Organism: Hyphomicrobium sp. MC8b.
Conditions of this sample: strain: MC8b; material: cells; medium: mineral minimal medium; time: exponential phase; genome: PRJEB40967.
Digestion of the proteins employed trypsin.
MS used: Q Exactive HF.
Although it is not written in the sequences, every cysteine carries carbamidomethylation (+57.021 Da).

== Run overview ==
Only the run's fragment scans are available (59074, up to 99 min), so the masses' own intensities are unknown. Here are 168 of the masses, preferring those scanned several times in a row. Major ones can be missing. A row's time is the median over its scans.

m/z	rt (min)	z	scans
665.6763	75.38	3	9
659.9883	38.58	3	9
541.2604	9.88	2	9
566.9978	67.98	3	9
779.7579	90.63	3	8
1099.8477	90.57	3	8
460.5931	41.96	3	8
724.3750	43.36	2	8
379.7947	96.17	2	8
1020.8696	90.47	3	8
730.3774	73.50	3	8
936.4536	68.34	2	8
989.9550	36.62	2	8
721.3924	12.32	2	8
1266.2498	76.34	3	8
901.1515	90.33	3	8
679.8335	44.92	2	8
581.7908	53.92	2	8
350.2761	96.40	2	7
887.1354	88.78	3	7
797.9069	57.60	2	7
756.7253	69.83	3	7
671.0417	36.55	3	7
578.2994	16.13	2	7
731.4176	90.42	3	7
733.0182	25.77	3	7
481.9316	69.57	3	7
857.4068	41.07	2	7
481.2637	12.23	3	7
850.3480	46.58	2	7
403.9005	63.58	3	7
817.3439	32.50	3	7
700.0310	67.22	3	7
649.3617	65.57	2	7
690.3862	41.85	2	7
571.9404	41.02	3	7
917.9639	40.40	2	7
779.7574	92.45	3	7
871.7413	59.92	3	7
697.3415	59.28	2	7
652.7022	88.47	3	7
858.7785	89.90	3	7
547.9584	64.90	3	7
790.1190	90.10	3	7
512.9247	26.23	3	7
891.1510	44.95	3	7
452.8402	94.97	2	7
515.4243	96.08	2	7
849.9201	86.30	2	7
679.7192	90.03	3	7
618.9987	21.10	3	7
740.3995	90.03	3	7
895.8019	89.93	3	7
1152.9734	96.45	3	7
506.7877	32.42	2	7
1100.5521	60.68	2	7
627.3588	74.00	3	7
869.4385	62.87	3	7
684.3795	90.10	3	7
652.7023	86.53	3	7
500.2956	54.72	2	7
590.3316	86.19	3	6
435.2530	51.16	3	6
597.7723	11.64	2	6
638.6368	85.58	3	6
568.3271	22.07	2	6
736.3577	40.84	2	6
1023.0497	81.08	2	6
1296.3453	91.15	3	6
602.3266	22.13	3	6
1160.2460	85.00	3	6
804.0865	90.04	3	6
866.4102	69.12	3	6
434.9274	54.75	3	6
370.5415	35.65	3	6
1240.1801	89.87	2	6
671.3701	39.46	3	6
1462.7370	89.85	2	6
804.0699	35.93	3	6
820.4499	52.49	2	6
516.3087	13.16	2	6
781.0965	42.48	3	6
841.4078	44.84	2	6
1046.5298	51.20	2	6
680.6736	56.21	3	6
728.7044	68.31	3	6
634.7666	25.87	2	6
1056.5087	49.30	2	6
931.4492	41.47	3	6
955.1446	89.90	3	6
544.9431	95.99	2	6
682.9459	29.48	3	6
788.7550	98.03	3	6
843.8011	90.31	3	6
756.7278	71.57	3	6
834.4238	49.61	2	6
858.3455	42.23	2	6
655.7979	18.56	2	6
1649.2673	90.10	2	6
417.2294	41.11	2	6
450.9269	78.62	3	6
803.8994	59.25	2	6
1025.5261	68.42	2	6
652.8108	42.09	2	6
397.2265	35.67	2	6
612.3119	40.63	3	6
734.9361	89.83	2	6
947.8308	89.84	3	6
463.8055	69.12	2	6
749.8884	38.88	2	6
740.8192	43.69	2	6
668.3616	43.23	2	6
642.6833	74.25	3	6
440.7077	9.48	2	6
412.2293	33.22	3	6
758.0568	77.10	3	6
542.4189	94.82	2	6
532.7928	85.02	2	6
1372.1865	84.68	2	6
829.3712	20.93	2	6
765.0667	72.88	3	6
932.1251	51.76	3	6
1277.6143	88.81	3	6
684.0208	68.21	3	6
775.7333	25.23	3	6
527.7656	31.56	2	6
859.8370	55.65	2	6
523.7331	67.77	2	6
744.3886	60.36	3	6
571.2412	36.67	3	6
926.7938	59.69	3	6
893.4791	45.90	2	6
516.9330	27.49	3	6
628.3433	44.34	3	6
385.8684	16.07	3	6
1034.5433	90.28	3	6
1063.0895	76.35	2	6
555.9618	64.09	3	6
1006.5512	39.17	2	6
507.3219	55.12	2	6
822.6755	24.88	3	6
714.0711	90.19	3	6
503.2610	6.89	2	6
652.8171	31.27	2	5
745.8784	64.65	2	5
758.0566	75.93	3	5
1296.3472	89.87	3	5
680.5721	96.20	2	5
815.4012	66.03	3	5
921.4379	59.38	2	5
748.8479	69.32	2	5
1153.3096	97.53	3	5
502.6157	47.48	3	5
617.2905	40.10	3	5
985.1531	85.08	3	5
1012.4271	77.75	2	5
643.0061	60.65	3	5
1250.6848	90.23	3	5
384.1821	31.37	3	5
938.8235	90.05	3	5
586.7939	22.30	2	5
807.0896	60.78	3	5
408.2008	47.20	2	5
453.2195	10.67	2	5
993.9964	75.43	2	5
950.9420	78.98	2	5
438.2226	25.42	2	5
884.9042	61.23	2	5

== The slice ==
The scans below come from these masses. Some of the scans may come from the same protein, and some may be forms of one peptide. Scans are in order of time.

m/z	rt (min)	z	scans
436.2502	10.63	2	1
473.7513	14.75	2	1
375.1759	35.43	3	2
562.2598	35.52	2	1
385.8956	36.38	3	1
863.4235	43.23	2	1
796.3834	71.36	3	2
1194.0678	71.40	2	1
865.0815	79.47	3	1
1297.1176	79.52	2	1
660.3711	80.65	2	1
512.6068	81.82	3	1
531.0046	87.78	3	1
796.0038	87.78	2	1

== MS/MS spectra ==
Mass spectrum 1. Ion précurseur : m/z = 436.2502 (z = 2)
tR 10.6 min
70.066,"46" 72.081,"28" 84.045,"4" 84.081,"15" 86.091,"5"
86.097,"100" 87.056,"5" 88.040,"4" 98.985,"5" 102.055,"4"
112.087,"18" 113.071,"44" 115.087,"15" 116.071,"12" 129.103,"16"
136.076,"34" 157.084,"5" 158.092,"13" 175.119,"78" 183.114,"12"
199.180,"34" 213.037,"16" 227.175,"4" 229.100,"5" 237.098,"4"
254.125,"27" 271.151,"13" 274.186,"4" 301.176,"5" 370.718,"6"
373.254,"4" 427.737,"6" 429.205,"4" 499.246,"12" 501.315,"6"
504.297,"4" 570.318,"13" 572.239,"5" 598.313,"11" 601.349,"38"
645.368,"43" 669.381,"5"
Sequence: NRPMVVR
Posterior probability: 99%
Annotation:
immonium P 70.066
immonium V 72.081
a1 87.056
immonium R-NH3 112.087
y1-NH3 158.092
y1 175.119
PM internal 229.100
b2-NH3 254.125
b2 271.151
y2 274.186
y5(2+) 301.176
y6-NH3(2+) 370.718
y3 373.254
p-NH3(2+) 427.737
b4 499.246
y4 504.297
a5 570.318
b5 598.313
y5 601.349

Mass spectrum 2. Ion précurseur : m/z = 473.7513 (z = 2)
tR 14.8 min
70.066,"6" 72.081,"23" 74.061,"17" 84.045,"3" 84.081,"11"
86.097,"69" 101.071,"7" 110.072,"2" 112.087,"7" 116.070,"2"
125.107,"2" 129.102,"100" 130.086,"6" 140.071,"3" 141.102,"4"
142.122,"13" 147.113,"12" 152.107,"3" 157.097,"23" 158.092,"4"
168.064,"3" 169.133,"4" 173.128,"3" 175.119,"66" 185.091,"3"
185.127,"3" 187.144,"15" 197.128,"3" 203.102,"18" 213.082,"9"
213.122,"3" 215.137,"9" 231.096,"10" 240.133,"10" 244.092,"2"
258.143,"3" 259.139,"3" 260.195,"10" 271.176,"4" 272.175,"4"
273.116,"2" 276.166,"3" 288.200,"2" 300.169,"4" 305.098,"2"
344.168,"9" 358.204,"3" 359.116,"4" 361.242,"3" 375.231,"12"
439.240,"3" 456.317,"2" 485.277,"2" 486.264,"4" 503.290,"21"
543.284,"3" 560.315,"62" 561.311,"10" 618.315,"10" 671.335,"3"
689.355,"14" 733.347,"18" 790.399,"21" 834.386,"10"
Sequence: GVTEGQSIR
Posterior probability: 99%
Annotation:
immonium V 72.081
immonium T 74.061
immonium E-H2O 84.045
immonium L/I 86.097
immonium Q 101.071
immonium R-NH3 112.087
a2 129.102
b2 157.097
y1-NH3 158.092
y1 175.119
TE-CO internal 203.102
TE internal 231.096
b3-H2O 240.133
b3 258.143
y2-NH3 271.176
GQS internal 273.116
y2 288.200
y3-NH3 358.204
y3 375.231
y4-H2O 485.277
y4-NH3 486.264
y4 503.290
y5-NH3 543.284
y5 560.315
y6-H2O 671.335
y6 689.355
y7 790.399

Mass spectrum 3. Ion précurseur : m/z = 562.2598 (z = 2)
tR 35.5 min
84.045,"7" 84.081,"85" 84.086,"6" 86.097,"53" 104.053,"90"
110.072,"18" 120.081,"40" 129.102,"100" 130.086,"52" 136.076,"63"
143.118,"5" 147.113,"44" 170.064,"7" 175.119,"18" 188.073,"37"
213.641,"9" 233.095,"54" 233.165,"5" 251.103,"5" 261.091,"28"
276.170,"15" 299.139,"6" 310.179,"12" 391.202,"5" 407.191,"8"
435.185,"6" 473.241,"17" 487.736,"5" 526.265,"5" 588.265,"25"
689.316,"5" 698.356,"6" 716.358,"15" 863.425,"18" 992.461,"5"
Sequence: MEFKDYYK
Posterior probability: 99%
Annotation:
immonium E-H2O 84.045
immonium K-NH3 84.081
immonium M 104.053
immonium F 120.081
y1-H2O 129.102
y1-NH3 130.086
immonium Y 136.076
y1 147.113
a2 233.095
b2 261.091
FK internal 276.170
y2 310.179
KDY internal 407.191
y3 473.241
y7-H2O(2+) 487.736
y4 588.265
y5-H2O 698.356
y5 716.358
y6 863.425
y7 992.461

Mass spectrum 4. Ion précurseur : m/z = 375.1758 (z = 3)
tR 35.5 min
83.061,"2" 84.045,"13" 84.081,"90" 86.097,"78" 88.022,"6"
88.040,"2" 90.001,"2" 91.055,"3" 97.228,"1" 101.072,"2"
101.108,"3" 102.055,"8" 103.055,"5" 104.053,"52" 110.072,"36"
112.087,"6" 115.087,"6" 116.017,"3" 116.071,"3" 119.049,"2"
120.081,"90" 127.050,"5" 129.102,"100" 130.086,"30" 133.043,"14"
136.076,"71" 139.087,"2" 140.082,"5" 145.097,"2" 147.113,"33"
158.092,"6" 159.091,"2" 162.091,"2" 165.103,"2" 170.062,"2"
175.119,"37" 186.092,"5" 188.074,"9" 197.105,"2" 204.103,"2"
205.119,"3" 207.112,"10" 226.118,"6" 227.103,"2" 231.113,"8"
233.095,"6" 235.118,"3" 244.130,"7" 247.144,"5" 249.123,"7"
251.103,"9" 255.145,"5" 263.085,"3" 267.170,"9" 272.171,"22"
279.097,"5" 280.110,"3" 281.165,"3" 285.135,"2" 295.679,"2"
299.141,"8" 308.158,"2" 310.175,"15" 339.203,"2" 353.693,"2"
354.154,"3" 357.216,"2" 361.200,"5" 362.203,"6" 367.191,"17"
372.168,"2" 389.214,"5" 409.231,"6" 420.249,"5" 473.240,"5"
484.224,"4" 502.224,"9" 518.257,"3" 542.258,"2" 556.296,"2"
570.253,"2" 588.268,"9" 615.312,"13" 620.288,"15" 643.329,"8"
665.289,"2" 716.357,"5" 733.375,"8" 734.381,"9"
Same neutral mass as scan 3, in a different charge state and at about the same time. The peaks in common include scan 3's y1, y2, y3, y4 and y5.
Sequence: MEFKDYYK
Posterior probability: 98%
Annotation:
immonium E-H2O 84.045
immonium K-NH3 84.081
immonium D 88.040
immonium K 101.108
immonium E 102.055
immonium M 104.053
immonium F 120.081
y1-H2O 129.102
y1-NH3 130.086
immonium Y 136.076
y1 147.113
a2 233.095
y2 310.175
y3 473.240
y4-H2O 570.253
y4 588.268
y5 716.357

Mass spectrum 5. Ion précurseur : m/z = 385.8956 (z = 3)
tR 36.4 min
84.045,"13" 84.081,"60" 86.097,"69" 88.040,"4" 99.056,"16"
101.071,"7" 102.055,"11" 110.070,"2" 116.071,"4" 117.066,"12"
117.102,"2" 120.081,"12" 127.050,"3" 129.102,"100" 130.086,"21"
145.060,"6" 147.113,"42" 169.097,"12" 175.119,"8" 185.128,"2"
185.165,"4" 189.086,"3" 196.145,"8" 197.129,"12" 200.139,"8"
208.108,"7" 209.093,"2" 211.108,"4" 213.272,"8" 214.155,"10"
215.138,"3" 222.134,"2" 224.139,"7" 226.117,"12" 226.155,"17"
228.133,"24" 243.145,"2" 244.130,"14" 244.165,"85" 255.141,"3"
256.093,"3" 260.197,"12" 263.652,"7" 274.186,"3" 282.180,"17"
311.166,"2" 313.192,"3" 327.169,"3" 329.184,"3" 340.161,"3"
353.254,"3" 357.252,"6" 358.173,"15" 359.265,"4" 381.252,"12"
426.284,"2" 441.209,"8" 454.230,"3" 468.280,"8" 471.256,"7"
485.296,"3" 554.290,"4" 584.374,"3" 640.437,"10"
Sequence: DKNLTVQIPK
Posterior probability: 98%
Annotation:
immonium Q-NH3 84.045
immonium K-NH3 84.081
immonium L/I 86.097
a1 88.040
immonium Q 101.071
y1-H2O 129.102
y1-NH3 130.086
y1 147.113
b2-H2O 226.117
y2-H2O 226.155
b2 244.130
y2 244.165
NLT internal 329.184
b3-H2O 340.161
y3 357.252
b3 358.173
b4-NH3 454.230
y4-NH3 468.280
b4 471.256
b5-H2O 554.290
y5 584.374

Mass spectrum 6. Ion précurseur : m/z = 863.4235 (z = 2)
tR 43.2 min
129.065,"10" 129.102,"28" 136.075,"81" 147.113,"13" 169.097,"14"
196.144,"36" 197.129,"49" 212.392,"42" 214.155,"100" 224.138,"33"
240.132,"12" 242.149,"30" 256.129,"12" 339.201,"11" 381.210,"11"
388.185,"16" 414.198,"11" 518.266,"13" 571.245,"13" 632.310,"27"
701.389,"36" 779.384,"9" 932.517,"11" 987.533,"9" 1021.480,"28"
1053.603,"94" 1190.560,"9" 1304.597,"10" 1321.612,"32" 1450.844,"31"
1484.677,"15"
Sequence: QLYGGSVNQFNH(+15.99)AFK
Posterior probability: 50%
Annotation:
y1-H2O 129.102
immonium Y 136.075
y1 147.113
a2 214.155
b2-H2O 224.138
b2 242.149
b3-NH3 388.185
y4 518.266
y5 632.310
y6 779.384
y8 1021.480
b11-H2O 1190.560
y12-NH3 1304.597
y12 1321.612
y13 1484.677

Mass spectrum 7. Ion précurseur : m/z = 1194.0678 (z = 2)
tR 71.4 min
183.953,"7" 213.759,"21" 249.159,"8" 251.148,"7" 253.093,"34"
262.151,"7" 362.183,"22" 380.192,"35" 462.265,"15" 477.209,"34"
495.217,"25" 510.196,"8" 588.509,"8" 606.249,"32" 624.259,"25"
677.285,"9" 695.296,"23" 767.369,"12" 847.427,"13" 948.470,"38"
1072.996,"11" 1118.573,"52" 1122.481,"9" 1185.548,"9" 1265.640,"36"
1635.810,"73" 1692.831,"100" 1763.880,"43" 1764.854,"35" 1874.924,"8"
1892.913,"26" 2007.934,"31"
Sequence: ELHDEAGPCLFGITASAESINR
Posterior probability: 90%
Annotation:
LH internal 251.148
HD internal 253.093
b3-H2O 362.183
b3 380.192
b4-H2O 477.209
b4 495.217
b5-H2O 606.249
b5 624.259
b6-H2O 677.285
b6 695.296
y8 847.427
y9 948.470
y20(2+) 1072.996
y11 1118.573
b10 1122.481
p-NH3(2+) 1185.548
y12 1265.640
y15 1635.810
y16 1692.831
y17 1763.880
y18 1892.913
y19 2007.934

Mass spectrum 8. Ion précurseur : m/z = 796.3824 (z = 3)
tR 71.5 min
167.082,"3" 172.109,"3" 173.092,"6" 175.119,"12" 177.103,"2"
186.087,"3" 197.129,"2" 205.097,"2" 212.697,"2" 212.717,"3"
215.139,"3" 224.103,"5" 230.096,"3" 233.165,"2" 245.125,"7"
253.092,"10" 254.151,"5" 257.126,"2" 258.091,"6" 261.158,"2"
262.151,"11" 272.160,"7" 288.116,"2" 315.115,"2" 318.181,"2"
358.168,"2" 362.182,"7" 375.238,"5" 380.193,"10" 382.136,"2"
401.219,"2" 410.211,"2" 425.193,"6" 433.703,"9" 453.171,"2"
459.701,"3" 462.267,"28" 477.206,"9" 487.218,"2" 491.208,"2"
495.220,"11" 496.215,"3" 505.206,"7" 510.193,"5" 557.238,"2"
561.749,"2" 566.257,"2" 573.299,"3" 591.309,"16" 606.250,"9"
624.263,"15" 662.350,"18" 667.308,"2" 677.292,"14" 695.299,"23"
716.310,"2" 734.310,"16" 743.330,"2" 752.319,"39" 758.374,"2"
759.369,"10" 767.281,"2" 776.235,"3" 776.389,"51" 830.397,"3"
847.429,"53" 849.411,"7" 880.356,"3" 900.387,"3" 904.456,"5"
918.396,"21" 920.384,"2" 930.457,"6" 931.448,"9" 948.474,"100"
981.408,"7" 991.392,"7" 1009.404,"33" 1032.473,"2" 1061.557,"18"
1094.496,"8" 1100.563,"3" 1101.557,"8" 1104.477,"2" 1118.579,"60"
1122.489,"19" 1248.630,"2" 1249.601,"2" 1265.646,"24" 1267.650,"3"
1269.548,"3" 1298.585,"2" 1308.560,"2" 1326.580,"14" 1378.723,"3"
The same neutral mass as scan 7, in a different charge state and at about the same time. The peaks in common include that scan's b4, b5, b6, b10, y8, y9, y11 and y12.
Sequence: ELHDEAGPCLFGITASAESINR
Posterior probability: 99%
Annotation:
TA internal 173.092
y1 175.119
FG-CO internal 177.103
FG internal 205.097
a2 215.139
PC-CO internal 230.096
LF-CO internal 233.165
HD internal 253.092
GIT-H2O internal 254.151
PC internal 258.091
LF internal 261.158
GIT internal 272.160
GPC internal 315.115
LFG internal 318.181
b3-H2O 362.182
b3 380.193
HDE internal 382.136
b8(2+) 425.193
HDEA internal 453.171
b4-H2O 477.206
b4 495.220
b9(2+) 505.206
b10(2+) 561.749
b5-H2O 606.250
b5 624.263
a6 667.308
b6-H2O 677.292
b6 695.299
b7-H2O 734.310
b7 752.319
y7-H2O 758.374
y7-NH3 759.369
y7 776.389
y8-NH3 830.397
y8 847.429
y9-H2O 930.457
y9-NH3 931.448
y9 948.474
a9 981.408
b9-H2O 991.392
b9 1009.404
y10 1061.557
a10 1094.496
y11-H2O 1100.563
y11-NH3 1101.557
b10-H2O 1104.477
y11 1118.579
b10 1122.489
y12-NH3 1248.630
y12 1265.646
b11 1269.548
a12 1298.585
b12-H2O 1308.560
b12 1326.580
y13 1378.723

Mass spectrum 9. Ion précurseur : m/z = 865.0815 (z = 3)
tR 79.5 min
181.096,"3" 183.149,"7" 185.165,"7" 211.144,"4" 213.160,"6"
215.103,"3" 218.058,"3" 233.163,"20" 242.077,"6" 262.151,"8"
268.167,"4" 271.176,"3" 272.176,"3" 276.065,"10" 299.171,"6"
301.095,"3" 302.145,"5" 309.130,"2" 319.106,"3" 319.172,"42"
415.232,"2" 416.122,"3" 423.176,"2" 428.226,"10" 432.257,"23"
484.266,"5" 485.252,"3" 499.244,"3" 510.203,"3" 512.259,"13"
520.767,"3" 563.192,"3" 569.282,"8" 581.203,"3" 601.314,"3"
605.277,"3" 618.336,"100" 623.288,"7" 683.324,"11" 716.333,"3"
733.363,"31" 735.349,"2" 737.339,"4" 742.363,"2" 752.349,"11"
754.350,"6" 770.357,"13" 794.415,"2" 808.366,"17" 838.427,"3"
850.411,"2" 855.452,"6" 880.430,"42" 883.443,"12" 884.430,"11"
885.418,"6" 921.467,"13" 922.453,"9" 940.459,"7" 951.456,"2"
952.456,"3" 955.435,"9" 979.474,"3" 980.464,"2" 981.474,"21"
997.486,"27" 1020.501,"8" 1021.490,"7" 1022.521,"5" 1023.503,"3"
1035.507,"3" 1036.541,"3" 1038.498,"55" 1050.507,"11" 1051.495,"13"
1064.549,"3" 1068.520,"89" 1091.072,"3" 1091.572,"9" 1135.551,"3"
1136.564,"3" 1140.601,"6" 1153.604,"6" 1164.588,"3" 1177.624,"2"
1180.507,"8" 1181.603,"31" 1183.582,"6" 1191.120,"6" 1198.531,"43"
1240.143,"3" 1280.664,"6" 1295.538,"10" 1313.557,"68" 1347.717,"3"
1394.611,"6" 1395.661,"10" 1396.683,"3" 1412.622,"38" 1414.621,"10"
Sequence: FIGGHGNSIGGAIVDCGTFDWLGSR
Posterior probability: 99%
Annotation:
IV-CO internal 185.165
IV internal 213.160
VD internal 215.103
CG internal 218.058
a2 233.163
y2 262.151
DC internal 276.065
IGGA internal 299.171
CGT-H2O internal 301.095
y3-NH3 302.145
HGN internal 309.130
CGT internal 319.106
y3 319.172
y4-NH3 415.232
y4 432.257
a5 484.266
b11(2+) 499.244
b5 512.259
b6 569.282
y5-NH3 601.314
y5 618.336
b7 683.324
y6-NH3 716.333
y6 733.363
a8 742.363
b8-H2O 752.349
y13-H2O(2+) 754.350
b8 770.357
a9 855.452
y7 880.430
b9 883.443
b10-H2O 922.453
b10 940.459
b11-H2O 979.474
b11-NH3 980.464
y8 981.474
b11 997.486
y9 1038.498
b12-H2O 1050.507
b12-NH3 1051.495
b12 1068.520
a13 1153.604
b13-NH3 1164.588
b13 1181.603
y10 1198.531
b14 1280.664
y11-H2O 1295.538
y11 1313.557
y12-H2O 1394.611
y12 1412.622

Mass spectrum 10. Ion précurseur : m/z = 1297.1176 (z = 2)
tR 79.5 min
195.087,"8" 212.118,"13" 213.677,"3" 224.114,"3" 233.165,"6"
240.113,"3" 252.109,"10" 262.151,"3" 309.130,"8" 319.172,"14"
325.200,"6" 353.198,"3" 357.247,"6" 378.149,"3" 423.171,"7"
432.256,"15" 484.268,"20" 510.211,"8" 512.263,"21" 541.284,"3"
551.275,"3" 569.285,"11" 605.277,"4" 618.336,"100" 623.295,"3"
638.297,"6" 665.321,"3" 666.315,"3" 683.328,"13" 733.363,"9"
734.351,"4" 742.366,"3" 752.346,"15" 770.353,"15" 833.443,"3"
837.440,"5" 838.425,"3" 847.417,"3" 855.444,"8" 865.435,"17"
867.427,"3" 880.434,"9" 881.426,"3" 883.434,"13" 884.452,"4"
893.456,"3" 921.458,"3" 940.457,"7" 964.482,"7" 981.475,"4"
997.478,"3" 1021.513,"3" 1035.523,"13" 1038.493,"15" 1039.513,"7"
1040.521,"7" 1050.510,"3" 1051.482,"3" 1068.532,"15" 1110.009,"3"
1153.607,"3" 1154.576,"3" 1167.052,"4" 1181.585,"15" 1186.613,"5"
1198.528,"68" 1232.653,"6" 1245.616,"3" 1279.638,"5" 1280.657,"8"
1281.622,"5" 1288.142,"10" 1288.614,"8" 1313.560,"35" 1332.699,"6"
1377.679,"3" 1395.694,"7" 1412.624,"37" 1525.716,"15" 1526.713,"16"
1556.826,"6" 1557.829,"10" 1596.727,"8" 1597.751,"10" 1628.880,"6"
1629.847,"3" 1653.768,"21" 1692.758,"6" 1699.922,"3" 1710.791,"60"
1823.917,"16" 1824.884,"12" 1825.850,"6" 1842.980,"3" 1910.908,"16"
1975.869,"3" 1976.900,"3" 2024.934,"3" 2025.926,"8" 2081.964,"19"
The same neutral mass as scan 9, at another charge and at about the same time. The peaks in common include that scan's y5, y6, y7, y8, y9, y10, y11 and y12.
Sequence: FIGGHGNSIGGAIVDCGTFDWLGSR
Posterior probability: 99%
Annotation:
GH internal 195.087
a2 233.165
GGH internal 252.109
y2 262.151
HGN internal 309.130
y3 319.172
y4 432.256
a5 484.268
b5 512.263
a6 541.284
b6-H2O 551.275
b6 569.285
y5 618.336
b7-H2O 665.321
b7 683.328
y6 733.363
a8 742.366
b8-H2O 752.346
b8 770.353
a9 855.444
b9-H2O 865.435
y7 880.434
b9 883.434
b10 940.457
y8 981.475
b11 997.478
y9 1038.493
a12 1040.521
b12-H2O 1050.510
b12-NH3 1051.482
b12 1068.532
y21(2+) 1110.009
a13 1153.607
y23(2+) 1167.052
b13 1181.585
y10 1198.528
b14 1280.657
p-NH3(2+) 1288.614
y11 1313.560
b15-H2O 1377.679
b15 1395.694
y12 1412.624
y13 1525.716
y13 M+1 1526.713
y14 1596.727
y15 1653.768
y16-H2O 1692.758
y16 1710.791
y18 1910.908
b20 1975.869
y19 2024.934
y19 M+1 2025.926
y20 2081.964

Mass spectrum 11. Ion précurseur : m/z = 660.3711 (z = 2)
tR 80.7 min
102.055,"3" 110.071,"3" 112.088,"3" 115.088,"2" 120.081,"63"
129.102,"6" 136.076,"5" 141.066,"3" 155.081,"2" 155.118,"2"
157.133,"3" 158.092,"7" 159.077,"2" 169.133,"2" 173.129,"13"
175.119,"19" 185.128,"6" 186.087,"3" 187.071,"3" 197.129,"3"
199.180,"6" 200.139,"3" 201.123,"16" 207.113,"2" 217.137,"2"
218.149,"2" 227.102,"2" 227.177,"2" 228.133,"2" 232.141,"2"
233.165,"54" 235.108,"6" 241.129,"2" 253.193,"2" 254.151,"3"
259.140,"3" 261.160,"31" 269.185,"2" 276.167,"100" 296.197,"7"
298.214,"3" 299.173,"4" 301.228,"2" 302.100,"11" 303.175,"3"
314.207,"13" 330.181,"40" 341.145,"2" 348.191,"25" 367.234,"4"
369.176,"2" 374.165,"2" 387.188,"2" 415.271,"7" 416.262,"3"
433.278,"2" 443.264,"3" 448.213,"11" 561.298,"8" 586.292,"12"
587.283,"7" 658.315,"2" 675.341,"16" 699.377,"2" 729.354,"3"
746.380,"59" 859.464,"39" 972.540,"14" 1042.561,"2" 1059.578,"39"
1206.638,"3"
Sequence: LFSLLANIGDTR
Posterior probability: 99%
Annotation:
immonium R-NH3 112.088
immonium F 120.081
LA-CO internal 157.133
y1-NH3 158.092
SL-CO internal 173.129
y1 175.119
LA internal 185.128
AN internal 186.087
LL-CO internal 199.180
NI-CO internal 200.139
SL internal 201.123
FS-CO internal 207.113
LL internal 227.177
NI internal 228.133
a2 233.165
FS internal 235.108
y2-NH3 259.140
b2 261.160
y2 276.167
SLL-H2O internal 296.197
LLA internal 298.214
LAN internal 299.173
SLL internal 314.207
b3-H2O 330.181
b3 348.191
y3-NH3 374.165
IGDT internal 387.188
b4-H2O 443.264
y4 448.213
y5 561.298
y6-NH3 658.315
y6 675.341
y7-NH3 729.354
y7 746.380
y8 859.464
y9 972.540
y10-NH3 1042.561
y10 1059.578
y11 1206.638

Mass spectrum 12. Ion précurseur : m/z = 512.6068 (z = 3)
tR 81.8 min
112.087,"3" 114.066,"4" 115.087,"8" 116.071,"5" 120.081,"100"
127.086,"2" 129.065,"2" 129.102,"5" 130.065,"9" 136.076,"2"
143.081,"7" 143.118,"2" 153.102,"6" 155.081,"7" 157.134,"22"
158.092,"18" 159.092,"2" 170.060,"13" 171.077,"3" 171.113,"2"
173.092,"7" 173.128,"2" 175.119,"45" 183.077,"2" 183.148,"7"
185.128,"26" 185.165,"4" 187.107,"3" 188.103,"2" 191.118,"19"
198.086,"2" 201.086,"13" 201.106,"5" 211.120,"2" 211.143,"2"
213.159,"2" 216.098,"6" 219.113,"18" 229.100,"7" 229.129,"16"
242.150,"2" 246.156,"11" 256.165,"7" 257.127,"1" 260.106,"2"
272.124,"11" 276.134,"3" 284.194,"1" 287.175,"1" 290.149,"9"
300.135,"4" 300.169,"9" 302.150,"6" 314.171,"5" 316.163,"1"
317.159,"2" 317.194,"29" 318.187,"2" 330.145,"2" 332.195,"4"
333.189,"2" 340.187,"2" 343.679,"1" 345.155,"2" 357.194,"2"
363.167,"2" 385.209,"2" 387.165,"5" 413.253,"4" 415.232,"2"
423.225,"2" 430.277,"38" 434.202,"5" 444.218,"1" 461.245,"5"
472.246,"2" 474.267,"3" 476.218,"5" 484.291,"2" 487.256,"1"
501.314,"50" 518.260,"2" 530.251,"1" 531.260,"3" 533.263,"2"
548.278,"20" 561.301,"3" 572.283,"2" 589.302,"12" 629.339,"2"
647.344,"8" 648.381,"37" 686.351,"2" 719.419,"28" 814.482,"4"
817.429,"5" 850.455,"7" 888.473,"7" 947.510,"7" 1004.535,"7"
Sequence: LAEAFGPMAFAIAAR
Posterior probability: 99%
Annotation:
immonium R-NH3 112.087
AA-CO internal 115.087
immonium F 120.081
GP-CO internal 127.086
AA internal 143.081
GP internal 155.081
a2 157.134
y1-NH3 158.092
AE-CO internal 173.092
y1 175.119
AE-H2O internal 183.077
b2 185.128
AF-CO internal 191.118
AE internal 201.086
PM-CO internal 201.106
AF internal 219.113
PM internal 229.100
y2-NH3 229.129
y2 246.156
AIA internal 256.165
AEA internal 272.124
AFG internal 276.134
AFA internal 290.149
PMA internal 300.135
y3-NH3 300.169
FGP internal 302.150
b3 314.171
y3 317.194
FAI internal 332.195
b4 385.209
y4-NH3 413.253
y4 430.277
y5-NH3 484.291
y5 501.314
a6 561.301
b6 589.302
y6 648.381
b7 686.351
y7 719.419
y8 850.455
y9 947.510
y10 1004.535

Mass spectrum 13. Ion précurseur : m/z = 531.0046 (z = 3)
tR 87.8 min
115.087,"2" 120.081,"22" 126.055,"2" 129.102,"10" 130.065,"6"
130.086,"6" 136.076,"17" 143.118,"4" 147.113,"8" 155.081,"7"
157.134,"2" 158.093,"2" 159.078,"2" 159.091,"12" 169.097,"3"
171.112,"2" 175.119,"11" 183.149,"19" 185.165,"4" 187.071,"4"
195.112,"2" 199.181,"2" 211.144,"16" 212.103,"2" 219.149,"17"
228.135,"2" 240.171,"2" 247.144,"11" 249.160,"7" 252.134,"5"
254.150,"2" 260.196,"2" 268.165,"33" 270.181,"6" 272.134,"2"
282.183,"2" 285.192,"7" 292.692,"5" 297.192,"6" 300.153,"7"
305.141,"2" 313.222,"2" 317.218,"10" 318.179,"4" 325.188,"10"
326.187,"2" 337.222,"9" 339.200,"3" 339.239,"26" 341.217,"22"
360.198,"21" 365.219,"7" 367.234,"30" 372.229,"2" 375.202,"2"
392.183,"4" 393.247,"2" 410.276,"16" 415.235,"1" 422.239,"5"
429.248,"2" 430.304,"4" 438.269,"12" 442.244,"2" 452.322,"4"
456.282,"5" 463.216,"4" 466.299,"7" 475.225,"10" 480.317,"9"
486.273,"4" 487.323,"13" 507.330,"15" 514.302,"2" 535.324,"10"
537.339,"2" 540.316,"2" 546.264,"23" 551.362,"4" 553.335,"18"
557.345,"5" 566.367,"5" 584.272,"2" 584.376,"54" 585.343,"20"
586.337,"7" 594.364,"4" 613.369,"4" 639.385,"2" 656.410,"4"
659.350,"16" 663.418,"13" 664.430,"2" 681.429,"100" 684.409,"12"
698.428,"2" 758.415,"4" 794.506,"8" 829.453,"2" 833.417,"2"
Sequence: VFAPLGVLLPPGLGLK
Posterior probability: 50%
Close rivals: VFAPLGVLLPPGIGLK (50%)
The I/L forms fit the peaks equally well.
Annotation, assuming the first:
immonium F 120.081
y1-H2O 129.102
y1-NH3 130.086
y1 147.113
a2 219.149
GLG internal 228.135
b2 247.144
PPG internal 252.134
y2 260.196
PLG internal 268.165
LGV internal 270.181
APL internal 282.183
y6(2+) 292.692
y3 317.218
b3 318.179
PGLG internal 325.188
APLG internal 339.200
y7(2+) 341.217
LPPG internal 365.219
PLGV internal 367.234
b4 415.235
PPGLG internal 422.239
FAPL internal 429.248
y4 430.304
PGLGL internal 438.269
PLGVL internal 480.317
y5 487.323
PPGLGL internal 535.324
a6 557.345
y6 584.376
b6 585.343
a7 656.410
y14-NH3(2+) 664.430
y7 681.429
b7 684.409
y8 794.506

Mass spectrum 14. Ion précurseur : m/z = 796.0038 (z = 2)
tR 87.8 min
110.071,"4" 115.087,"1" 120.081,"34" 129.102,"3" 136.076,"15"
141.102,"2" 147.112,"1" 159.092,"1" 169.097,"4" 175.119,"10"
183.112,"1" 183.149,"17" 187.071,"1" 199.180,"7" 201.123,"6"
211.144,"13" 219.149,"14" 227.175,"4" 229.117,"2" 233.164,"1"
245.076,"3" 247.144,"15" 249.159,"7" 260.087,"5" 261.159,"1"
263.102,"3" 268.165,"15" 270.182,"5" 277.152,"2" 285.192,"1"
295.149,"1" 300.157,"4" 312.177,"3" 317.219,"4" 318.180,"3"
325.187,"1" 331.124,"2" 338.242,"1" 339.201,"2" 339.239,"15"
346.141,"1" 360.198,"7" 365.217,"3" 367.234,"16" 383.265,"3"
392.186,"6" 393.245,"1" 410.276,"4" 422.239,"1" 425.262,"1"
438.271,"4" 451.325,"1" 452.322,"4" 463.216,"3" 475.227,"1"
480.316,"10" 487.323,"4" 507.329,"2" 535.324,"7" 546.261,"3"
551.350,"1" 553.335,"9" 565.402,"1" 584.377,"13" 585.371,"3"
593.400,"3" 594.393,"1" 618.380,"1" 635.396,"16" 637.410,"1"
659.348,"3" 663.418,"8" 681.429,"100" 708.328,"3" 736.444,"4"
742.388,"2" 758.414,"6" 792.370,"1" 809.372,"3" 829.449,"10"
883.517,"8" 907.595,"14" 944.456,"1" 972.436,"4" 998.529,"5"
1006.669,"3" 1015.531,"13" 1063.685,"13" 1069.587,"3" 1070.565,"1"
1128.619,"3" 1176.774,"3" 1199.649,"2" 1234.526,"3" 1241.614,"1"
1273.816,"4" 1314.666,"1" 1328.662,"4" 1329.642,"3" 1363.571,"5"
Sequence: VFAPLGVLLPPGLGLK
Posterior probability: 50%
Close rivals: VFAPLGVLLPPGIGLK (50%)
The I/L forms fit the peaks equally well.
Annotation, assuming the first:
immonium F 120.081
y1-H2O 129.102
y1 147.112
a2 219.149
b2 247.144
PLG internal 268.165
LGV internal 270.182
y3 317.219
b3 318.180
PGLG internal 325.187
APLG internal 339.201
LPPG internal 365.217
PLGV internal 367.234
LGVL internal 383.265
PPGLG internal 422.239
PGLGL internal 438.271
PLGVL internal 480.316
y5 487.323
PPGLGL internal 535.324
y6 584.377
PLGVLL internal 593.400
y13(2+) 637.410
y7 681.429
y9 907.595
y10 1006.669
y11 1063.685
y12 1176.774
y13 1273.816

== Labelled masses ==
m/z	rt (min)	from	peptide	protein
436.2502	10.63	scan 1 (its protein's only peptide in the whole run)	NRPMVVR	TIGR02302 family protein (N0B1Z9) (rests on one peptide)
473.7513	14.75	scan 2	GVTEGQSIR	Curved DNA-binding protein (A0A1I7NQ40)
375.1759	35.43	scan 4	MEFKDYYK	Curved DNA-binding protein (A0A1I7NQ40)
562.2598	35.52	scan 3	MEFKDYYK	Curved DNA-binding protein (A0A1I7NQ40)
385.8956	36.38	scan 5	DKNLTVQIPK	Curved DNA-binding protein (A0A1I7NQ40)
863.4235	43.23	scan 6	QLYGGSVNQFNH(+15.99)AFK (only a guess)	O-acetylhomoserine sulfhydrylase (A0A1I7NCB2), if the peptide is right
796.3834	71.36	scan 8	ELHDEAGPCLFGITASAESINR	-
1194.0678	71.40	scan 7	ELHDEAGPCLFGITASAESINR	-
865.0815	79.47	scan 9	FIGGHGNSIGGAIVDCGTFDWLGSR	O-acetylhomoserine sulfhydrylase (A0A1I7NCB2)
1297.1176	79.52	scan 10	FIGGHGNSIGGAIVDCGTFDWLGSR	O-acetylhomoserine sulfhydrylase (A0A1I7NCB2)
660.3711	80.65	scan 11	LFSLLANIGDTR	O-acetylhomoserine sulfhydrylase (A0A1I7NCB2)
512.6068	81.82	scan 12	LAEAFGPMAFAIAAR	O-acetylhomoserine sulfhydrylase (A0A1I7NCB2)
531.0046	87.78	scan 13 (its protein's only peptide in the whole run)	VFAPLGVLLPPGLGLK (I or L uncertain)	Invasion protein IalB, involved in pathogenesis (A0A1I7NQD5) (rests on one peptide)
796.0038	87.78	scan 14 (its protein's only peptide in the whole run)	VFAPLGVLLPPGLGLK (I or L uncertain)	Invasion protein IalB, involved in pathogenesis (A0A1I7NQD5) (rests on one peptide)

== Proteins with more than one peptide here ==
- Scans 2, 3, 4 and 5: 3 peptides of Curved DNA-binding protein (SAMN04488557_2717, A0A1I7NQ40, Hyphomicrobium facile). These scans cover residues 1-8 and 166-184 of its 312 residues.
- Scans 9, 10, 11 and 12: 3 peptides of O-acetylhomoserine sulfhydrylase (SAMN04488557_1556, A0A1I7NCB2, Hyphomicrobium facile). These scans cover residues 211-235, 253-267 and 366-377 of its 429 residues. Scan 6 may belong here too.